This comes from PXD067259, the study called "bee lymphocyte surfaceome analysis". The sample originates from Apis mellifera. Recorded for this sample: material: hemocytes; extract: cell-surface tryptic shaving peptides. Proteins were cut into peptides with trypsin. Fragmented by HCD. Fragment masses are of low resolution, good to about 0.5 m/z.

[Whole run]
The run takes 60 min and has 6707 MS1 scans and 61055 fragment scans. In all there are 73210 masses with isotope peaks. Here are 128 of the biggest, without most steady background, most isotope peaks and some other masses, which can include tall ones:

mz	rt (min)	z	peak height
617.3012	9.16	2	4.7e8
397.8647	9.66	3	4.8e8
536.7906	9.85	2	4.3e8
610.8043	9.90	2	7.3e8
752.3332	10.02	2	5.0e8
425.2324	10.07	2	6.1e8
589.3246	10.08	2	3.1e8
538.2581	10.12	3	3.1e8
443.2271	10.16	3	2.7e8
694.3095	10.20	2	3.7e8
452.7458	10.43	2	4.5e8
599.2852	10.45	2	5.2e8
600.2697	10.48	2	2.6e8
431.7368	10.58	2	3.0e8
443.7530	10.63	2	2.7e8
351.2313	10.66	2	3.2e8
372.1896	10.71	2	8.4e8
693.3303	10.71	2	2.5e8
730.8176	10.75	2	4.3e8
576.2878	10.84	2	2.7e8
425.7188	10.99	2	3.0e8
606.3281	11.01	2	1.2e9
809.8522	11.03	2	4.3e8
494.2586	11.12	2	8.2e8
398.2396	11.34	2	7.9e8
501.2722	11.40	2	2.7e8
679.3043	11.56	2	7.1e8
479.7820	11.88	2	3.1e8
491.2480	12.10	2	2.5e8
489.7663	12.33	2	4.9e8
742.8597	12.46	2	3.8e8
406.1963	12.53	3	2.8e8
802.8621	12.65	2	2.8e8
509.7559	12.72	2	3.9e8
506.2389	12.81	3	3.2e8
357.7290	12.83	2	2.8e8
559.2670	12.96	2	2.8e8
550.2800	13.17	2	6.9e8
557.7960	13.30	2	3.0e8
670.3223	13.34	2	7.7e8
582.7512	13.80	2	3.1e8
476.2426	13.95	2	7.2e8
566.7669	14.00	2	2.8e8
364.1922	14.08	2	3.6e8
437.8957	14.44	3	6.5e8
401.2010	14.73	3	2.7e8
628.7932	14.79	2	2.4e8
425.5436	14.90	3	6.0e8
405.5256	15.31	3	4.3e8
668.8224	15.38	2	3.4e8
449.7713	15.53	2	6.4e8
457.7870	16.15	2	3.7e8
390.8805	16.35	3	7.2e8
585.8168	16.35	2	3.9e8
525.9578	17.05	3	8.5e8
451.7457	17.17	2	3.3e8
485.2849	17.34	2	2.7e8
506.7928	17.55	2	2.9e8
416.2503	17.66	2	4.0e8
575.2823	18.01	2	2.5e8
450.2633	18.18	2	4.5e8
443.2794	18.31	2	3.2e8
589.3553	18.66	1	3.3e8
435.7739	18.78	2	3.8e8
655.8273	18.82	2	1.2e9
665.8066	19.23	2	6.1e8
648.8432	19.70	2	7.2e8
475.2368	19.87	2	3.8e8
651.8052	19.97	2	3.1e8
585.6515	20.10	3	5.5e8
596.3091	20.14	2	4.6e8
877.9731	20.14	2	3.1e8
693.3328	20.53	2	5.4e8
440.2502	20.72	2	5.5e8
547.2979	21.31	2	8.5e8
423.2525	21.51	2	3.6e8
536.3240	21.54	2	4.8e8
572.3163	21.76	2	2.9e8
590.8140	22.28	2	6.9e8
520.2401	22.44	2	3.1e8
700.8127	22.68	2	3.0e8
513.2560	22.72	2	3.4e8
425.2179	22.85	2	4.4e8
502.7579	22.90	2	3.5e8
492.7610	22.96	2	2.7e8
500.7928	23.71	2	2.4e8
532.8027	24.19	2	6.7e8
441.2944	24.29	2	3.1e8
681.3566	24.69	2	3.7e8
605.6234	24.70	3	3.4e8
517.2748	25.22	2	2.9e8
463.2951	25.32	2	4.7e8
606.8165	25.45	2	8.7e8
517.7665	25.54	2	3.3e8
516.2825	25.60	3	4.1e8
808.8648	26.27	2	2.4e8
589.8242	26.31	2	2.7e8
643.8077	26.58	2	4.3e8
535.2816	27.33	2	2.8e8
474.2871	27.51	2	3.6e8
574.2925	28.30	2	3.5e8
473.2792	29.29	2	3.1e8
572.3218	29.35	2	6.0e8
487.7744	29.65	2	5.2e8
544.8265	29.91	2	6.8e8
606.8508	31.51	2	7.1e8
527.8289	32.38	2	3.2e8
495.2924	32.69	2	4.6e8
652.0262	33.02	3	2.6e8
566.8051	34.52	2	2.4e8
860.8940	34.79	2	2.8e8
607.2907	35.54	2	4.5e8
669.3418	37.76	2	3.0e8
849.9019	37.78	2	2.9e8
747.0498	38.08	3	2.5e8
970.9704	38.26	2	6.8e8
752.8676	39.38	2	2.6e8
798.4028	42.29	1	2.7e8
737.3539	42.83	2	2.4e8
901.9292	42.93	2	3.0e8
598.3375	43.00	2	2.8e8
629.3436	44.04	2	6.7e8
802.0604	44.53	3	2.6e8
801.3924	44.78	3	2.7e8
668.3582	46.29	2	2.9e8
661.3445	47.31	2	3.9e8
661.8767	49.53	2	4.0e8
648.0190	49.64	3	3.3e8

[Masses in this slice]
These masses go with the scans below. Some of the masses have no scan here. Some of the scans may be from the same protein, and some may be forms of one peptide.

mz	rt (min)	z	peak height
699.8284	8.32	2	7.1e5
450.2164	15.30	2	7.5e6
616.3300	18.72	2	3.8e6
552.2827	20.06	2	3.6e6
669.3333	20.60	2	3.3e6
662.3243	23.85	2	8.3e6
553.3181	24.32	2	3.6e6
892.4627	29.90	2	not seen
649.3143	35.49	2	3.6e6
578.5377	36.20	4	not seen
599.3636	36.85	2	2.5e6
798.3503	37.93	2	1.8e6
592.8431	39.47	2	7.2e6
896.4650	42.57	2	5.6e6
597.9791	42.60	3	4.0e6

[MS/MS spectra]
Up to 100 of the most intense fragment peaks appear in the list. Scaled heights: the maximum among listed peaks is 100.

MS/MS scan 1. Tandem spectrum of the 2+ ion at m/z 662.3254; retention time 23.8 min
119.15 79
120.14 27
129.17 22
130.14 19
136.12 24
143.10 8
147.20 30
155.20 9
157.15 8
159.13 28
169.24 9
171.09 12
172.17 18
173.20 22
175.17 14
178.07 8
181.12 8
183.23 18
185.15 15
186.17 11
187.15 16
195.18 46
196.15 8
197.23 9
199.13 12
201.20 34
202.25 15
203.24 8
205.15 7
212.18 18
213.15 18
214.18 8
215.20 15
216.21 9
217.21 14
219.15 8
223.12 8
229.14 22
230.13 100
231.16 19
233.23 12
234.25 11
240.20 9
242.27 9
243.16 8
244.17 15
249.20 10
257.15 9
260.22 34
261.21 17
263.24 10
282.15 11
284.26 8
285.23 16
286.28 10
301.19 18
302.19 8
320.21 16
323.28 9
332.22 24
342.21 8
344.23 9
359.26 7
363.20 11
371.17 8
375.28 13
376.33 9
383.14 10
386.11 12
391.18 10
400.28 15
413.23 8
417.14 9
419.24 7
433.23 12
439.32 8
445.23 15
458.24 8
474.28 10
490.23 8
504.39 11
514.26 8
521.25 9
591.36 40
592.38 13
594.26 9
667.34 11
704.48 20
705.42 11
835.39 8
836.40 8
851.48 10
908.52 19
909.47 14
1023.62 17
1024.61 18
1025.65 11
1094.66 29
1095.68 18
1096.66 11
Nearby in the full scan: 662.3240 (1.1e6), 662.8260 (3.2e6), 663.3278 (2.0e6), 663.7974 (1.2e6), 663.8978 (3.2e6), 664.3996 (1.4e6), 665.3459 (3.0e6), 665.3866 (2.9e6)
Fragment ions:
y1: 147.20
y3: 439.32
y5: 667.34
y8: 1024.61
b2: 201.20
y1-H2O: 129.17
b2-H2O: 183.23
b3-H2O: 282.15
a2: 173.20
immonium Y: 136.12
y8 isotope: 1025.65
Sequence: ISVEDINNYEK
ID confidence: fairly high
From: DnaJ homolog subfamily C member 9 isoform X2 (LOC409892, A0A7M7R7L1)

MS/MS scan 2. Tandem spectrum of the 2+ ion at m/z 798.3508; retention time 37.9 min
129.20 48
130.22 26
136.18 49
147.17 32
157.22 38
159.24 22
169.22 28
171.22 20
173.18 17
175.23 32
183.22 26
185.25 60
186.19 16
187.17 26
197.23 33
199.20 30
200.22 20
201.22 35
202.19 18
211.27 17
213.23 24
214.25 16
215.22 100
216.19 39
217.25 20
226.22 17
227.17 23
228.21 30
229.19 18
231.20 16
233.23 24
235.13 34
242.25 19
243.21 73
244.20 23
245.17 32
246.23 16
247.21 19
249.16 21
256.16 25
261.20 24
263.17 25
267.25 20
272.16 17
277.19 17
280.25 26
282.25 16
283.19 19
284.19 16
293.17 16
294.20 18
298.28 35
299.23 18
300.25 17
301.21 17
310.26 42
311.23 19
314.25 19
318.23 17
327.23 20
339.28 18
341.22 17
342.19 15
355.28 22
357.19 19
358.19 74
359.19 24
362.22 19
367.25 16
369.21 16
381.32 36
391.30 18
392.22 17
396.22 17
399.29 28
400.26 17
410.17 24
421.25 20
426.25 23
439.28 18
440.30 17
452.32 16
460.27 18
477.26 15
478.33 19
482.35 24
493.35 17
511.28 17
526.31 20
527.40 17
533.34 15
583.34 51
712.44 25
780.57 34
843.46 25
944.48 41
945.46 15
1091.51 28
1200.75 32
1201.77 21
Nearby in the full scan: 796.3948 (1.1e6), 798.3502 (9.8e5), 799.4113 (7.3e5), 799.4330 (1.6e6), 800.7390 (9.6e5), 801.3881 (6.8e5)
Fragment ions:
y1: 147.17
y2: 310.26
y3: 439.28
y4: 526.31
y5: 583.34
y6: 712.44
y7: 843.46
y8: 944.48
y9: 1091.51
b2: 243.21
b3: 358.19
y1-H2O: 129.20
y2-NH3: 293.17
y3-H2O: 421.25
a2: 215.22
a4: 477.26
immonium Y: 136.18
b3 isotope: 359.19
y8 isotope: 945.46
Sequence: LEDFFTMEGSEYK
ID confidence: high
From: Tyrosine-protein kinase (LOC412588, A0A7M7IKK4)

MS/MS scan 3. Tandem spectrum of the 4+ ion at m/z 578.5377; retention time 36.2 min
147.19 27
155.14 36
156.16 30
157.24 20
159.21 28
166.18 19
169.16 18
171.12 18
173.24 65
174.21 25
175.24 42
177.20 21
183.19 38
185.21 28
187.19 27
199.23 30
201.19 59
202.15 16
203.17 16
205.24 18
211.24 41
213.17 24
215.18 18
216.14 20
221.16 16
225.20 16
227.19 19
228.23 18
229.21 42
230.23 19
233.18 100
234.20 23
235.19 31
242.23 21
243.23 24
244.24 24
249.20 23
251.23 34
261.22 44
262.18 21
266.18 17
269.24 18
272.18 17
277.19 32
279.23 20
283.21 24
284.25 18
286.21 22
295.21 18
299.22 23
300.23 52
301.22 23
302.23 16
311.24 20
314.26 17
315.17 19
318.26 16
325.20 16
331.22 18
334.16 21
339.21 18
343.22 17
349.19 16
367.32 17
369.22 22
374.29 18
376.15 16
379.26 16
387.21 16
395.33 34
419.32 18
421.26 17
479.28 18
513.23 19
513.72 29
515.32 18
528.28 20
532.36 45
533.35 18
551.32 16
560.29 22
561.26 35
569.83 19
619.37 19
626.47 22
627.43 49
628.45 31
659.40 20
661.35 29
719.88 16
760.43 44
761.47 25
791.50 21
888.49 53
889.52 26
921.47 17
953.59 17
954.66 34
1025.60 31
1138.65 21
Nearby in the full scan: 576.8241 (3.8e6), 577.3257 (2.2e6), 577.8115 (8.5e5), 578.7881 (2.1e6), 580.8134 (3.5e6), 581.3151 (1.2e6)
Fragment ions:
y1: 175.24
y3: 395.33
y4: 532.36
y5: 661.35
y7: 888.49
y8: 1025.60
y9: 1138.65
y10^2: 619.37
b2: 211.24
b3: 374.29
b5: 528.28
b6: 659.40
y4-NH3: 515.32
a2: 183.19
y6 or b7: 760.43
y4 isotope: 533.35
y7 isotope: 889.52
Sequence: IPYPGMTNAEVLHQVEHGYR
ID confidence: high
From: Tyrosine-protein kinase (LOC412588, A0A7M7IKK4)

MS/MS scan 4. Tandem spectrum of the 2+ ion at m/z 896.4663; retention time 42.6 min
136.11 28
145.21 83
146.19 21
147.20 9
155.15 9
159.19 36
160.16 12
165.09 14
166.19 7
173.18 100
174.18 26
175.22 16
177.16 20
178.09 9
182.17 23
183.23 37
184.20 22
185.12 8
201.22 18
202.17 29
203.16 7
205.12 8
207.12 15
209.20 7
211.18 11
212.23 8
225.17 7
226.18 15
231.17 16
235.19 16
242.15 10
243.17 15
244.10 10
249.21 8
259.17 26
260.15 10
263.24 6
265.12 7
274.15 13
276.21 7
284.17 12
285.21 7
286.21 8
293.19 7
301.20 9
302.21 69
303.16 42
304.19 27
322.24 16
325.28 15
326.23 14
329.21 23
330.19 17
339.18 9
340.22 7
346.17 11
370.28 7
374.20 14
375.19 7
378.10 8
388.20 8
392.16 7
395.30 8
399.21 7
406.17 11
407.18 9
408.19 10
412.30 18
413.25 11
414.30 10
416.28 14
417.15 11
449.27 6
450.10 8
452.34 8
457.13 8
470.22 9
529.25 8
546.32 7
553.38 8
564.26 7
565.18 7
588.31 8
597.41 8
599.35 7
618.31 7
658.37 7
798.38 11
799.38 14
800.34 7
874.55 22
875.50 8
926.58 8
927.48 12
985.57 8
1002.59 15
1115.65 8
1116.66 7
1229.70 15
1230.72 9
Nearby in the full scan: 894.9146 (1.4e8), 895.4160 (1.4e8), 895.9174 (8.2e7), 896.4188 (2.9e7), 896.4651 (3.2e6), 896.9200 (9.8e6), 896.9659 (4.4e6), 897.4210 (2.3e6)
Fragment ions:
y1: 175.22
y3: 416.28
y5: 658.37
y7: 874.55
y8: 1002.59
y9: 1115.65
y10: 1229.70
b2: 235.19
b3: 322.24
y2-NH3: 286.21
y3-NH3: 399.21
y8-NH3: 985.57
b5-NH3: 546.32
a2: 207.12
y7 isotope: 875.50
y10 isotope: 1230.72
Sequence: SFSLQNLQSEEILQR
ID confidence: fairly high
From: NADH dehydrogenase [ubiquinone] 1 alpha subcomplex subunit 2 (727049, A0A7M7H075)

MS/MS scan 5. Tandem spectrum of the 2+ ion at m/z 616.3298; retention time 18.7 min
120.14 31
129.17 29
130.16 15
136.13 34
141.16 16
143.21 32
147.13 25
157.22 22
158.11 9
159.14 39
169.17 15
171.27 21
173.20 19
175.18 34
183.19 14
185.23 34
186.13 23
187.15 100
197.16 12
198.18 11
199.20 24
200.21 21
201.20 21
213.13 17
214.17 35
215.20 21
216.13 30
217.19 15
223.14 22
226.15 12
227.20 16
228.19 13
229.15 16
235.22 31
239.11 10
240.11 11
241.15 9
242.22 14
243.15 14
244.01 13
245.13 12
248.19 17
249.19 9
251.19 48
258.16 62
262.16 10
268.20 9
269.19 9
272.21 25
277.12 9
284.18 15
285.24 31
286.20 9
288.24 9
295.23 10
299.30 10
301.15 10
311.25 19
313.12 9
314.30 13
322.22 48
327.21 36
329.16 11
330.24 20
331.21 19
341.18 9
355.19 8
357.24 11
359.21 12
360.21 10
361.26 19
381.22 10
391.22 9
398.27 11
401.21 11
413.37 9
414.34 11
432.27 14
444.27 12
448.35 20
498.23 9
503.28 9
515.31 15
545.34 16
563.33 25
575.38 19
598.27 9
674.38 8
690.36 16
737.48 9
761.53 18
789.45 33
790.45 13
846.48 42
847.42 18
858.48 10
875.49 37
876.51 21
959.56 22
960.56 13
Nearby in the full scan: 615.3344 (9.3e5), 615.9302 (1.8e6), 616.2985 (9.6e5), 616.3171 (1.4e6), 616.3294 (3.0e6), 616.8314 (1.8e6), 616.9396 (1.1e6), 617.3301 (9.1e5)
Fragment ions:
y1: 147.13
y2: 248.19
y3: 361.26
y4: 432.27
y5: 545.34
y6: 674.38
y7: 761.53
y8: 875.49
b2: 187.15
b3: 258.16
b4: 357.24
y1-H2O: 129.17
b2-H2O: 169.17
b3-H2O: 240.11
a2: 159.14
y8 isotope: 876.51
Sequence: GEAVNSELALTK
ID confidence: high
From: P-type Cu(+) transporter (LOC412379, A0A7M7TFH2)

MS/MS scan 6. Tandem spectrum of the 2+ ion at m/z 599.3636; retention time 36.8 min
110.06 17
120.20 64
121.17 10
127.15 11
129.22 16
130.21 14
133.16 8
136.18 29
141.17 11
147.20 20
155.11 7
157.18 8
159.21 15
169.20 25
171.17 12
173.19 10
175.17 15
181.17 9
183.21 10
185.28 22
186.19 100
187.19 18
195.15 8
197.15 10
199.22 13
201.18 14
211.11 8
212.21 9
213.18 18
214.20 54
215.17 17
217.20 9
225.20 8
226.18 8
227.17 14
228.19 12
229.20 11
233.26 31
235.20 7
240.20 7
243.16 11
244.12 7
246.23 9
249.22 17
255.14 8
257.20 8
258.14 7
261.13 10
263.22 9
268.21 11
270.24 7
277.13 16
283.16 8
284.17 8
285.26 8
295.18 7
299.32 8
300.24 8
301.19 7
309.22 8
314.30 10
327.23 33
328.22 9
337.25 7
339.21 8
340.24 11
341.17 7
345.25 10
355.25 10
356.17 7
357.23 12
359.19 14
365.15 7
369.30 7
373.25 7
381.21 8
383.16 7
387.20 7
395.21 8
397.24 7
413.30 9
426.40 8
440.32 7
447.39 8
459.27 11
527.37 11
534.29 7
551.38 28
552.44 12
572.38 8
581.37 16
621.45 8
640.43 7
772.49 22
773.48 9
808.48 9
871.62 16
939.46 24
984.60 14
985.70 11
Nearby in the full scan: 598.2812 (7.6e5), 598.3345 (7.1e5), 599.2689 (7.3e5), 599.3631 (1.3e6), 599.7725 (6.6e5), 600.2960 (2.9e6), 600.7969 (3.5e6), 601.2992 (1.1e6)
Fragment ions:
y1: 147.20
y2: 246.23
y3: 345.25
y4: 459.27
y5: 572.38
y7: 772.49
y8: 871.62
y9: 984.60
b2: 214.20
b3: 327.23
b4: 426.40
y1-H2O: 129.22
b2-NH3: 197.15
b3-H2O: 309.22
a2: 186.19
a3: 299.32
y7 isotope: 773.48
y9 isotope: 985.70
Sequence: NVLVAELNVVK
ID confidence: high
From: Tyrosine-protein kinase (LOC412588, A0A7M7IKK4)

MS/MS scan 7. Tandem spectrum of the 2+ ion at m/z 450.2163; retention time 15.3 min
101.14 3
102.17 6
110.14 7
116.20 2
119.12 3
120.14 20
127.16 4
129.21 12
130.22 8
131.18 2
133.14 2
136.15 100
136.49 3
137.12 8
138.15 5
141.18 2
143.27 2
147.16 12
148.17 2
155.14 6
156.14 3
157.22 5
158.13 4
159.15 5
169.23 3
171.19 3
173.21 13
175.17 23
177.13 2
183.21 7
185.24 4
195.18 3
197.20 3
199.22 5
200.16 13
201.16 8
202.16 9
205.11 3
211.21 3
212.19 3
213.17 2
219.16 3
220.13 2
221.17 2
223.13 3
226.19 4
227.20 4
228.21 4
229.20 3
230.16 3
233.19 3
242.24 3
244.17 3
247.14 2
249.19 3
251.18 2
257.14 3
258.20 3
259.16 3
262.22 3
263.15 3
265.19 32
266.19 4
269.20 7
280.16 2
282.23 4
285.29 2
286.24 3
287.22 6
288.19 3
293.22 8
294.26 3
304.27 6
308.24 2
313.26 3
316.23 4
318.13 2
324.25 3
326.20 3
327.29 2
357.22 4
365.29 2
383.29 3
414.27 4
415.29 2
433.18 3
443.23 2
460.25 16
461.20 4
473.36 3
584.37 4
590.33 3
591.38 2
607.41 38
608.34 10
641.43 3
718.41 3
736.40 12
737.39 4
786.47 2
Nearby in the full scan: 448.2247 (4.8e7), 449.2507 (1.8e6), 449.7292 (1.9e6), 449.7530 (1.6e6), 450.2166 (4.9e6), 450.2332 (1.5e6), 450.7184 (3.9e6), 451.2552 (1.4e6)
Fragment ions:
y1: 175.17
y2: 304.27
y4: 460.25
y5: 607.41
y6: 736.40
b2: 293.22
y2-H2O: 286.24
y2-NH3: 287.22
y5-NH3: 590.33
y6-H2O: 718.41
a2: 265.19
immonium F: 120.14
y4 isotope: 461.20
y5 isotope: 608.34
y6 isotope: 737.39
Sequence: YEFGVER
ID confidence: fairly high
From: NADH dehydrogenase [ubiquinone] 1 alpha subcomplex subunit 2 (727049, A0A7M7H075)

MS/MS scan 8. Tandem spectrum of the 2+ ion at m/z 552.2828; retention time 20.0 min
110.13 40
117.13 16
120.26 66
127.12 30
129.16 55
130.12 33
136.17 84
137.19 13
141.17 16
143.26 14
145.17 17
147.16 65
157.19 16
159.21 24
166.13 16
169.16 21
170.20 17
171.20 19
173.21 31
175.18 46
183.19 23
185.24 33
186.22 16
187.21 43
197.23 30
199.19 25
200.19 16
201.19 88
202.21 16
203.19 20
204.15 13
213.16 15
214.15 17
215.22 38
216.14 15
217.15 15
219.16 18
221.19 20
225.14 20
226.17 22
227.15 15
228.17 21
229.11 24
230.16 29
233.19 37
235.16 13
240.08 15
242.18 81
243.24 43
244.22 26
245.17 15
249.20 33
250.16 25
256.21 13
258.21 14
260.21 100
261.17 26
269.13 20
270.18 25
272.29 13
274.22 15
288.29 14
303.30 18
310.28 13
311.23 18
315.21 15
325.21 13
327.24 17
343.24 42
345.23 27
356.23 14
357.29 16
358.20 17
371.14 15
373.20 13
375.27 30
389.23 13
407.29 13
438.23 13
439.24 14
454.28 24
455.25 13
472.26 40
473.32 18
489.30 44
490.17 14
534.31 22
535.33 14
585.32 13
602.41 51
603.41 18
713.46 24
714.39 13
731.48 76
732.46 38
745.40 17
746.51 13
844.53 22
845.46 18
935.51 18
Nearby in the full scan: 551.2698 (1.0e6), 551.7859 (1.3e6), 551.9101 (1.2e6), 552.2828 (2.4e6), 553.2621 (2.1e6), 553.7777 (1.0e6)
Fragment ions:
y1: 147.16
y2: 260.21
y3: 375.27
y4: 489.30
y5: 602.41
y6: 731.48
y7: 844.53
b2: 145.17
b4: 373.20
y1-H2O: 129.16
y3-NH3: 358.20
y5-NH3: 585.32
y6-H2O: 713.46
b2-H2O: 127.12
a2: 117.13
a4: 345.23
b3-H2O or y2-H2O: 242.18
y3-H2O or y6-H2O^2: 357.29
y4 isotope: 490.17
y5 isotope: 603.41
y6 isotope: 732.46
Sequence: GSDIEINDLK
ID confidence: high
From: DnaJ homolog subfamily C member 9 isoform X2 (LOC409892, A0A7M7R7L1)

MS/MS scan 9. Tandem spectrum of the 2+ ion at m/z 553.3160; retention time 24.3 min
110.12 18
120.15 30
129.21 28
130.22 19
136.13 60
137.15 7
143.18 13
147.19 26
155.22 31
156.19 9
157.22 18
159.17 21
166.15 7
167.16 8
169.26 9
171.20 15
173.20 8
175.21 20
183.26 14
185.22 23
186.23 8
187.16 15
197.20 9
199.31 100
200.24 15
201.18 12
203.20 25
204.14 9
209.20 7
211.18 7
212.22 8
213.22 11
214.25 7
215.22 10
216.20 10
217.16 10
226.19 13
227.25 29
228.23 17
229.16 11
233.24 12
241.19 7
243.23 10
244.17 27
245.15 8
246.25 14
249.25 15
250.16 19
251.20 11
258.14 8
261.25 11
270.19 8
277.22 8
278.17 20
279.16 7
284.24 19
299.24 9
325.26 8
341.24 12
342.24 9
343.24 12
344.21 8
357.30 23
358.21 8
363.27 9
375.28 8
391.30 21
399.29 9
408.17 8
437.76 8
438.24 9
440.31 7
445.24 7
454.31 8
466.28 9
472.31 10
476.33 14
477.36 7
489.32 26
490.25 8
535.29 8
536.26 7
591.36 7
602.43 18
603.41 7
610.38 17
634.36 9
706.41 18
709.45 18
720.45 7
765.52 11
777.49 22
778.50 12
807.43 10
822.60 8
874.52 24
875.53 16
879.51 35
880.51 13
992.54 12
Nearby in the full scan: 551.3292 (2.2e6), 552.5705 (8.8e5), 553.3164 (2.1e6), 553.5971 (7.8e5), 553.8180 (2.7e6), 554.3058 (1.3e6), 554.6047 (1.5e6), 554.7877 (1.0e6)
Fragment ions:
y1: 147.19
y2: 246.25
y3: 375.28
y4: 489.32
y5: 602.43
y6: 765.52
y7: 879.51
y7^2: 440.31
y8: 992.54
b2: 227.25
b3: 341.24
y1-H2O: 129.21
y3-H2O: 357.30
y4-NH3: 472.31
b2-H2O: 209.20
a2: 199.31
immonium Y: 136.13
y4 isotope: 490.25
y5 isotope: 603.41
y7 isotope: 880.51
Sequence: IINYINEVK
ID confidence: high
From: P-type Cu(+) transporter (LOC412379, A0A7M7TFH2)

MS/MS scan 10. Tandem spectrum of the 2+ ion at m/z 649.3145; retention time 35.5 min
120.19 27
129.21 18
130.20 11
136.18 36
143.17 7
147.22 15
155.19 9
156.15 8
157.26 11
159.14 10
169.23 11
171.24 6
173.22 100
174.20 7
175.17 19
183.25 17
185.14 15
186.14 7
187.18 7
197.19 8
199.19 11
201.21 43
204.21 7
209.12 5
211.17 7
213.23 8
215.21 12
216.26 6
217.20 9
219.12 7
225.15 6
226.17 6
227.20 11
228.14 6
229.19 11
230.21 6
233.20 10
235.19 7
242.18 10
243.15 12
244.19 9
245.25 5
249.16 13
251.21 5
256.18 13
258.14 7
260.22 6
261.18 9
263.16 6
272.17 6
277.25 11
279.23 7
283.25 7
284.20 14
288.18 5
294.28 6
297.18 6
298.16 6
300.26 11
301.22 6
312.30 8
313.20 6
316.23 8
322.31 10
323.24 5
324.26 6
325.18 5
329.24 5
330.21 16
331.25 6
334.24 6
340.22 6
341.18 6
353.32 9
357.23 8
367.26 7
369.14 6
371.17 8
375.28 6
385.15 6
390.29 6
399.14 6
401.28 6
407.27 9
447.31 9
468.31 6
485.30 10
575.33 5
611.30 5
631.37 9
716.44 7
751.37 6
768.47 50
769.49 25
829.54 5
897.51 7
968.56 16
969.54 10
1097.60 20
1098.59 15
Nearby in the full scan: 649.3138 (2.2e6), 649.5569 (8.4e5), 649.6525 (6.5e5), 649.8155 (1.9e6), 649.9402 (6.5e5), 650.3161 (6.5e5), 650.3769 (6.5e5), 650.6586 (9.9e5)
Fragment ions:
y1: 175.17
y2: 322.31
y3: 485.30
y5: 768.47
y6: 897.51
y7: 968.56
y8: 1097.60
b2: 201.21
b3: 330.21
b4: 401.28
y1-H2O: 157.26
y3-NH3: 468.31
b2-H2O: 183.25
b3-H2O: 312.30
a2: 173.22
immonium F: 120.19
immonium Y: 136.18
immonium W: 159.14
y5 isotope: 769.49
y7 isotope: 969.54
y8 isotope: 1098.59
Sequence: SIEAEPWYFR
ID confidence: high
From: Tyrosine-protein kinase (LOC412588, A0A7M7IKK4)

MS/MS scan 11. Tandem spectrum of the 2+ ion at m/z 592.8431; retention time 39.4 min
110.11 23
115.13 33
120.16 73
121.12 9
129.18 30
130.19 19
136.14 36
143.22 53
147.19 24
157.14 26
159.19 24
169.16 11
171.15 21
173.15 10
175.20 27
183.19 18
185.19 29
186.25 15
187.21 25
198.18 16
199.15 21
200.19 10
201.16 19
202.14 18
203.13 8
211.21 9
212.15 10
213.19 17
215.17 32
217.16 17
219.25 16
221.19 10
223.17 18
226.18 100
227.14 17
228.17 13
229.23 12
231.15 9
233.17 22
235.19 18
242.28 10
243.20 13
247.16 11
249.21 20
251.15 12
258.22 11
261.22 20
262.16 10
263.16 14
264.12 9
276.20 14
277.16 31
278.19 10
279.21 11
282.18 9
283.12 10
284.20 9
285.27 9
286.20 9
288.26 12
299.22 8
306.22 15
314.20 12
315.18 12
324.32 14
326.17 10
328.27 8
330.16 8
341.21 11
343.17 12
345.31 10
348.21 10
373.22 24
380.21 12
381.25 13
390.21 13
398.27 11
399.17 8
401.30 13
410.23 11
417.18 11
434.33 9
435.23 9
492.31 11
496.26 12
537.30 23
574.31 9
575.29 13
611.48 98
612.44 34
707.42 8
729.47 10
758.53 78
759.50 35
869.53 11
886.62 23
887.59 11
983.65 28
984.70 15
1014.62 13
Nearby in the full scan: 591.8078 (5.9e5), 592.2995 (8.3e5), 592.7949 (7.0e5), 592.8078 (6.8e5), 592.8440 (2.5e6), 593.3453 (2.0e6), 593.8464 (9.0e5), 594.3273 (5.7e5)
Fragment ions:
y1: 175.20
y2: 288.26
y3: 401.30
y5: 611.48
y6: 758.53
y7: 886.62
y8: 983.65
b2: 202.14
b3: 299.22
b5: 574.31
y1-H2O: 157.14
b2-NH3: 185.19
b3-NH3: 282.18
b4-NH3: 410.23
y7-NH3 or a8: 869.53
immonium F: 120.16
y5 isotope: 612.44
y6 isotope: 759.50
y7 isotope: 887.59
y8 isotope: 984.70
Sequence: SNPQFPILIR
ID confidence: high
From: NADH dehydrogenase [ubiquinone] 1 alpha subcomplex subunit 2 (727049, A0A7M7H075)

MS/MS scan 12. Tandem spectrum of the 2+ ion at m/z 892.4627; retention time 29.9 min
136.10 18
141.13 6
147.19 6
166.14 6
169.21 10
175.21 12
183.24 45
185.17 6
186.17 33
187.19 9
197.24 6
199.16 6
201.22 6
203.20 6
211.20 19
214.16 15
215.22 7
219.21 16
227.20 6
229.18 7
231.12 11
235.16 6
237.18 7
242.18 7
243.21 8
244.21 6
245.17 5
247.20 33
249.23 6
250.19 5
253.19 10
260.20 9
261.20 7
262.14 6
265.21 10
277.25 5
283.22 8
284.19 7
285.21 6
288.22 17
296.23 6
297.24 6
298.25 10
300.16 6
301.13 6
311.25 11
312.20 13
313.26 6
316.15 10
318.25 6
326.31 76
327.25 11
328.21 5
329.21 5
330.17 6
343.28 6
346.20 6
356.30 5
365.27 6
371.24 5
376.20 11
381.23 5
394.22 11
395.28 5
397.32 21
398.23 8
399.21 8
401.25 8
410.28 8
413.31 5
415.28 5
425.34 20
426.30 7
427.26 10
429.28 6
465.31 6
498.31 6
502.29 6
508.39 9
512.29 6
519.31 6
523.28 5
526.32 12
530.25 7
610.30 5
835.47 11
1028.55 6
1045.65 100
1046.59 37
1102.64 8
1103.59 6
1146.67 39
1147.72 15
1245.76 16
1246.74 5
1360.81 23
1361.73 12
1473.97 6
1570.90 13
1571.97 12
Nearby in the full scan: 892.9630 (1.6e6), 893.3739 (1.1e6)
Fragment ions:
y1: 175.21
y4: 519.31
y7: 835.47
y9: 1045.65
y10: 1146.67
y11: 1245.76
y12: 1360.81
y13: 1473.97
y14: 1570.90
b2: 214.16
b3: 311.25
y3-NH3: 415.28
y4-NH3: 502.29
y9-NH3: 1028.55
b2-NH3: 197.24
a2: 186.17
a3: 283.22
y9 isotope: 1046.59
y11 isotope: 1246.74
y12 isotope: 1361.73
y14 isotope: 1571.97
Sequence: NVPIDVTPITNTSQER
ID confidence: high
From: P-type Cu(+) transporter (LOC412379, A0A7M7TFH2)

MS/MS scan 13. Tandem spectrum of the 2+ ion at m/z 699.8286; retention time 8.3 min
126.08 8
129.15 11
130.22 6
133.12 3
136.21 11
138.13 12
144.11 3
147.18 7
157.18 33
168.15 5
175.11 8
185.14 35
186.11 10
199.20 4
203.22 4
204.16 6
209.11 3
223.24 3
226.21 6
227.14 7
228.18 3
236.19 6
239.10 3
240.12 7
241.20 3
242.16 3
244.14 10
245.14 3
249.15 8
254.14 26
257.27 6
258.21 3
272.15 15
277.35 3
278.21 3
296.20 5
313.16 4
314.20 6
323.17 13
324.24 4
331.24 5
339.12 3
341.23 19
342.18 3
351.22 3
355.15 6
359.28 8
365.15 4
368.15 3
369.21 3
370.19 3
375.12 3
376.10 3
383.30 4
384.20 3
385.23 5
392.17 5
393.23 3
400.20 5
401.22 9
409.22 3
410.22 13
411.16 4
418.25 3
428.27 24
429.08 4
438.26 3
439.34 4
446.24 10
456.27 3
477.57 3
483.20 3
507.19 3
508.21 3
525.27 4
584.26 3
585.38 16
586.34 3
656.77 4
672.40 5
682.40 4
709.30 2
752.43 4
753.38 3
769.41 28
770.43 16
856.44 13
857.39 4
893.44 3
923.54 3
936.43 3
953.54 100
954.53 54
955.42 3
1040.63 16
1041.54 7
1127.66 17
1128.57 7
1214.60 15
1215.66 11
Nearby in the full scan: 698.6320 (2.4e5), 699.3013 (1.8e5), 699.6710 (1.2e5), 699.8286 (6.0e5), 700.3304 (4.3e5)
Fragment ions:
y1: 175.11
y3: 401.22
y5: 585.38
y6: 672.40
y7: 769.41
y8: 856.44
y9: 953.54
y10: 1040.63
y11: 1127.66
y12: 1214.60
b2: 185.14
b3: 272.15
b4: 359.28
b5: 446.24
y3-H2O: 383.30
y7-NH3: 752.43
b3-H2O: 254.14
b4-H2O: 341.23
b5-H2O: 428.27
b6-H2O: 525.27
b8-H2O: 709.30
b10-H2O: 893.44
a2: 157.18
a3: 244.14
a4: 331.24
a5: 418.25
b5-H2O isotope: 429.08
y5 isotope: 586.34
y7 isotope: 770.43
y8 isotope: 857.39
y9 isotope: 954.53
y10 isotope: 1041.54
y11 isotope: 1128.57
y12 isotope: 1215.66
Sequence: SPSSSPSPSPSPER
ID confidence: high
From: Calcium uniporter protein (LOC725974, A0A7M7MQ28)

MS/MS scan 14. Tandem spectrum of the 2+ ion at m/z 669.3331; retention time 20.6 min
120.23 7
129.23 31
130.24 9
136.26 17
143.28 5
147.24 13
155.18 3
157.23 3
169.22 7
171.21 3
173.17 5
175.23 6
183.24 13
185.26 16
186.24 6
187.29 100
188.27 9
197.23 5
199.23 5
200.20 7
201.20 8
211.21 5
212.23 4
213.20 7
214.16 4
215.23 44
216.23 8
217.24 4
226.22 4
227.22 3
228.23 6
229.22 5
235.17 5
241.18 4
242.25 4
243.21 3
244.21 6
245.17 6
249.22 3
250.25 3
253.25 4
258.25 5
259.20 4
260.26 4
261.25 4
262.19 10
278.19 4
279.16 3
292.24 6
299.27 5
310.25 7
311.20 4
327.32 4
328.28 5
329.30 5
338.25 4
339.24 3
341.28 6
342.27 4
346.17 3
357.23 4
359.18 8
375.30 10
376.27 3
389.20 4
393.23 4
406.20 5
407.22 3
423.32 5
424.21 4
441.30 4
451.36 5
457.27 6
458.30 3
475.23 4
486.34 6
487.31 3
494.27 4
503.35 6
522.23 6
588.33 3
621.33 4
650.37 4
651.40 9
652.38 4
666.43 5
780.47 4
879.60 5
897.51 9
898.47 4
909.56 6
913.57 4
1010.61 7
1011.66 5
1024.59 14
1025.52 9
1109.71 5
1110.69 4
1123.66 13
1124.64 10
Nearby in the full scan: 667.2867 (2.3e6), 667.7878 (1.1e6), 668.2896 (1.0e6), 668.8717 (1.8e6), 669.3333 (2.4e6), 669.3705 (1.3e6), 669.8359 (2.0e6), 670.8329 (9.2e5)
Fragment ions:
y1: 147.24
y2: 262.19
y3: 375.30
y4: 503.35
y5: 666.43
y6: 780.47
y7: 909.56
y8: 1024.59
y9: 1123.66
b2: 215.23
y1-H2O: 129.23
y2-H2O: 244.21
y2-NH3: 245.17
y4-NH3: 486.34
b2-H2O: 197.23
a2: 187.29
immonium Y: 136.26
y3 isotope: 376.27
y8 isotope: 1025.52
y9 isotope: 1124.64
Sequence: TLVDENYQLDK
ID confidence: high
From: P-type Cu(+) transporter (LOC412379, A0A7M7TFH2)

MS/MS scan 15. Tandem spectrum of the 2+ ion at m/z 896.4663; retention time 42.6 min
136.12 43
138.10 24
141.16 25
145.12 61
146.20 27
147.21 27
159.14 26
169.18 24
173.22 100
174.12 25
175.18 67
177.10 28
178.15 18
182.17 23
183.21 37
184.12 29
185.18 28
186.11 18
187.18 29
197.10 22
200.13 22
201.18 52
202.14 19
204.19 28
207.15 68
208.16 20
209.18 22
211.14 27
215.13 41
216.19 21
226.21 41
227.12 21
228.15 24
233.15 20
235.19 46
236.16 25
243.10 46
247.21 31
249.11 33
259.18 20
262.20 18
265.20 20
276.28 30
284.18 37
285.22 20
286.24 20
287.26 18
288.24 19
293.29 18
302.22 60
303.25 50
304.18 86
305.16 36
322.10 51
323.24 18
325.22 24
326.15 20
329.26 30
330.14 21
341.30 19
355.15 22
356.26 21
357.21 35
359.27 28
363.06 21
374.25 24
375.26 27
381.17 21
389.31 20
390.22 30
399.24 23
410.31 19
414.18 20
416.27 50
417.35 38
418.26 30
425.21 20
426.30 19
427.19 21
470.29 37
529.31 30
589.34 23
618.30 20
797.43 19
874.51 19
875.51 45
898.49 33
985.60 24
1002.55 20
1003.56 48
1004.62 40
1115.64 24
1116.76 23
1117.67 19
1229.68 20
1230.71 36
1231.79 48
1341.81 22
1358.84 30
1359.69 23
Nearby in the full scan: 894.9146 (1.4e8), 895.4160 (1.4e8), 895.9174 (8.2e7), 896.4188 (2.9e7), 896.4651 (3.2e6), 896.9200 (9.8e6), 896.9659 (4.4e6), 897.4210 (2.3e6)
The same precursor as scan 4 and at about the same time. Shared peaks include scan 4's b2, b3, y1, y3, y7, y8, y9 and y10.
Fragment ions:
y1: 175.18
y2: 303.25
y3: 416.27
y4: 529.31
y7: 874.51
y8: 1002.55
y9: 1115.64
y10: 1229.68
b2: 235.19
b3: 322.10
y2-NH3: 286.24
y3-NH3: 399.24
y8-NH3: 985.60
b3-H2O: 304.18
a2: 207.15
Sequence: SFSLQNLQSEEILQR
ID confidence: high
From: NADH dehydrogenase [ubiquinone] 1 alpha subcomplex subunit 2 (727049, A0A7M7H075)

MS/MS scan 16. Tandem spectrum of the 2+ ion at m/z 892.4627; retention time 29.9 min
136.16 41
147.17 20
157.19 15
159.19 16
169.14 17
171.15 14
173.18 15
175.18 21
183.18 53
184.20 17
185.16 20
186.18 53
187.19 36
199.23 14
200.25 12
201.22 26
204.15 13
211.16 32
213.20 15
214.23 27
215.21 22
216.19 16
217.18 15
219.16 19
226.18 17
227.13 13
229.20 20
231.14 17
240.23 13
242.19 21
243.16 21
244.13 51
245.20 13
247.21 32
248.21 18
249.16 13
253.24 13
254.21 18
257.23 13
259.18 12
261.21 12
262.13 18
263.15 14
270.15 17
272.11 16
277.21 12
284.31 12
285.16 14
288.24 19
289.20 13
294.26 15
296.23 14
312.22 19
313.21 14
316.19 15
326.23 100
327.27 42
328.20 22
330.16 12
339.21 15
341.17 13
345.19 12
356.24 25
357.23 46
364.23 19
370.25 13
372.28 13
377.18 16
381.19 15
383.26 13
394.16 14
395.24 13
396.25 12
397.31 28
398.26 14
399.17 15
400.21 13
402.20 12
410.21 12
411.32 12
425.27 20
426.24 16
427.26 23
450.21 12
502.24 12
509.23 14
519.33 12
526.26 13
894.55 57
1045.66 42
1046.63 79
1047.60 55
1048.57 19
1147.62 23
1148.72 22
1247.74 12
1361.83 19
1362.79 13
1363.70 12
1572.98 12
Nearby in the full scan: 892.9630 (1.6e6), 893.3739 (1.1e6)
Fragment ions: no ion series assigned
Sequence: none found

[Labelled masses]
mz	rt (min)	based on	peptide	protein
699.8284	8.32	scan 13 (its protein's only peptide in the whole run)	SPSSSPSPSPSPER	Calcium uniporter protein (A0A7M7MQ28) (rests on one peptide)
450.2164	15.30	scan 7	YEFGVER	NADH dehydrogenase [ubiquinone] 1 alpha subcomplex subunit 2 (A0A7M7H075)
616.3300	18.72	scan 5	GEAVNSELALTK	P-type Cu(+) transporter (A0A7M7TFH2)
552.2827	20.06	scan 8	GSDIEINDLK	DnaJ homolog subfamily C member 9 isoform X2 (A0A7M7R7L1)
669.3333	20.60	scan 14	TLVDENYQLDK	P-type Cu(+) transporter (A0A7M7TFH2)
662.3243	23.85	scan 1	ISVEDINNYEK	DnaJ homolog subfamily C member 9 isoform X2 (A0A7M7R7L1)
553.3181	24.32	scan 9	IINYINEVK	P-type Cu(+) transporter (A0A7M7TFH2)
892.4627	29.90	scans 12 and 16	NVPIDVTPITNTSQER	P-type Cu(+) transporter (A0A7M7TFH2)
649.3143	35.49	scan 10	SIEAEPWYFR	Tyrosine-protein kinase (A0A7M7IKK4)
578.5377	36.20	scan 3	IPYPGMTNAEVLHQVEHGYR	Tyrosine-protein kinase (A0A7M7IKK4)
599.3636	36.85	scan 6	NVLVAELNVVK	Tyrosine-protein kinase (A0A7M7IKK4)
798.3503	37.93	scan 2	LEDFFTMEGSEYK	Tyrosine-protein kinase (A0A7M7IKK4)
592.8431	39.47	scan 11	SNPQFPILIR	NADH dehydrogenase [ubiquinone] 1 alpha subcomplex subunit 2 (A0A7M7H075)
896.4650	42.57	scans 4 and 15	SFSLQNLQSEEILQR	NADH dehydrogenase [ubiquinone] 1 alpha subcomplex subunit 2 (A0A7M7H075)
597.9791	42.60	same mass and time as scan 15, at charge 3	SFSLQNLQSEEILQR	NADH dehydrogenase [ubiquinone] 1 alpha subcomplex subunit 2 (A0A7M7H075)

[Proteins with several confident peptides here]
- Scans 1 and 8: 2 peptides of DnaJ homolog subfamily C member 9 isoform X2 (LOC409892, A0A7M7R7L1). These scans cover residues 108-118 and 122-131 of its 284 residues.
- Scans 2, 3, 6 and 10: 4 peptides of Tyrosine-protein kinase (LOC412588, A0A7M7IKK4). These scans cover residues 126-135, 374-384, 444-463 and 499-511 of its 516 residues.
- Scans 4, 7, 11 and 15: 3 peptides of NADH dehydrogenase [ubiquinone] 1 alpha subcomplex subunit 2 (727049, A0A7M7H075). These scans cover residues 41-50 and 63-84 of its 94 residues.
- Scans 5, 9, 12 and 14: 4 peptides of P-type Cu(+) transporter (LOC412379, A0A7M7TFH2). These scans cover residues 8-18, 29-40, 908-916 and 927-942 of its 1295 residues.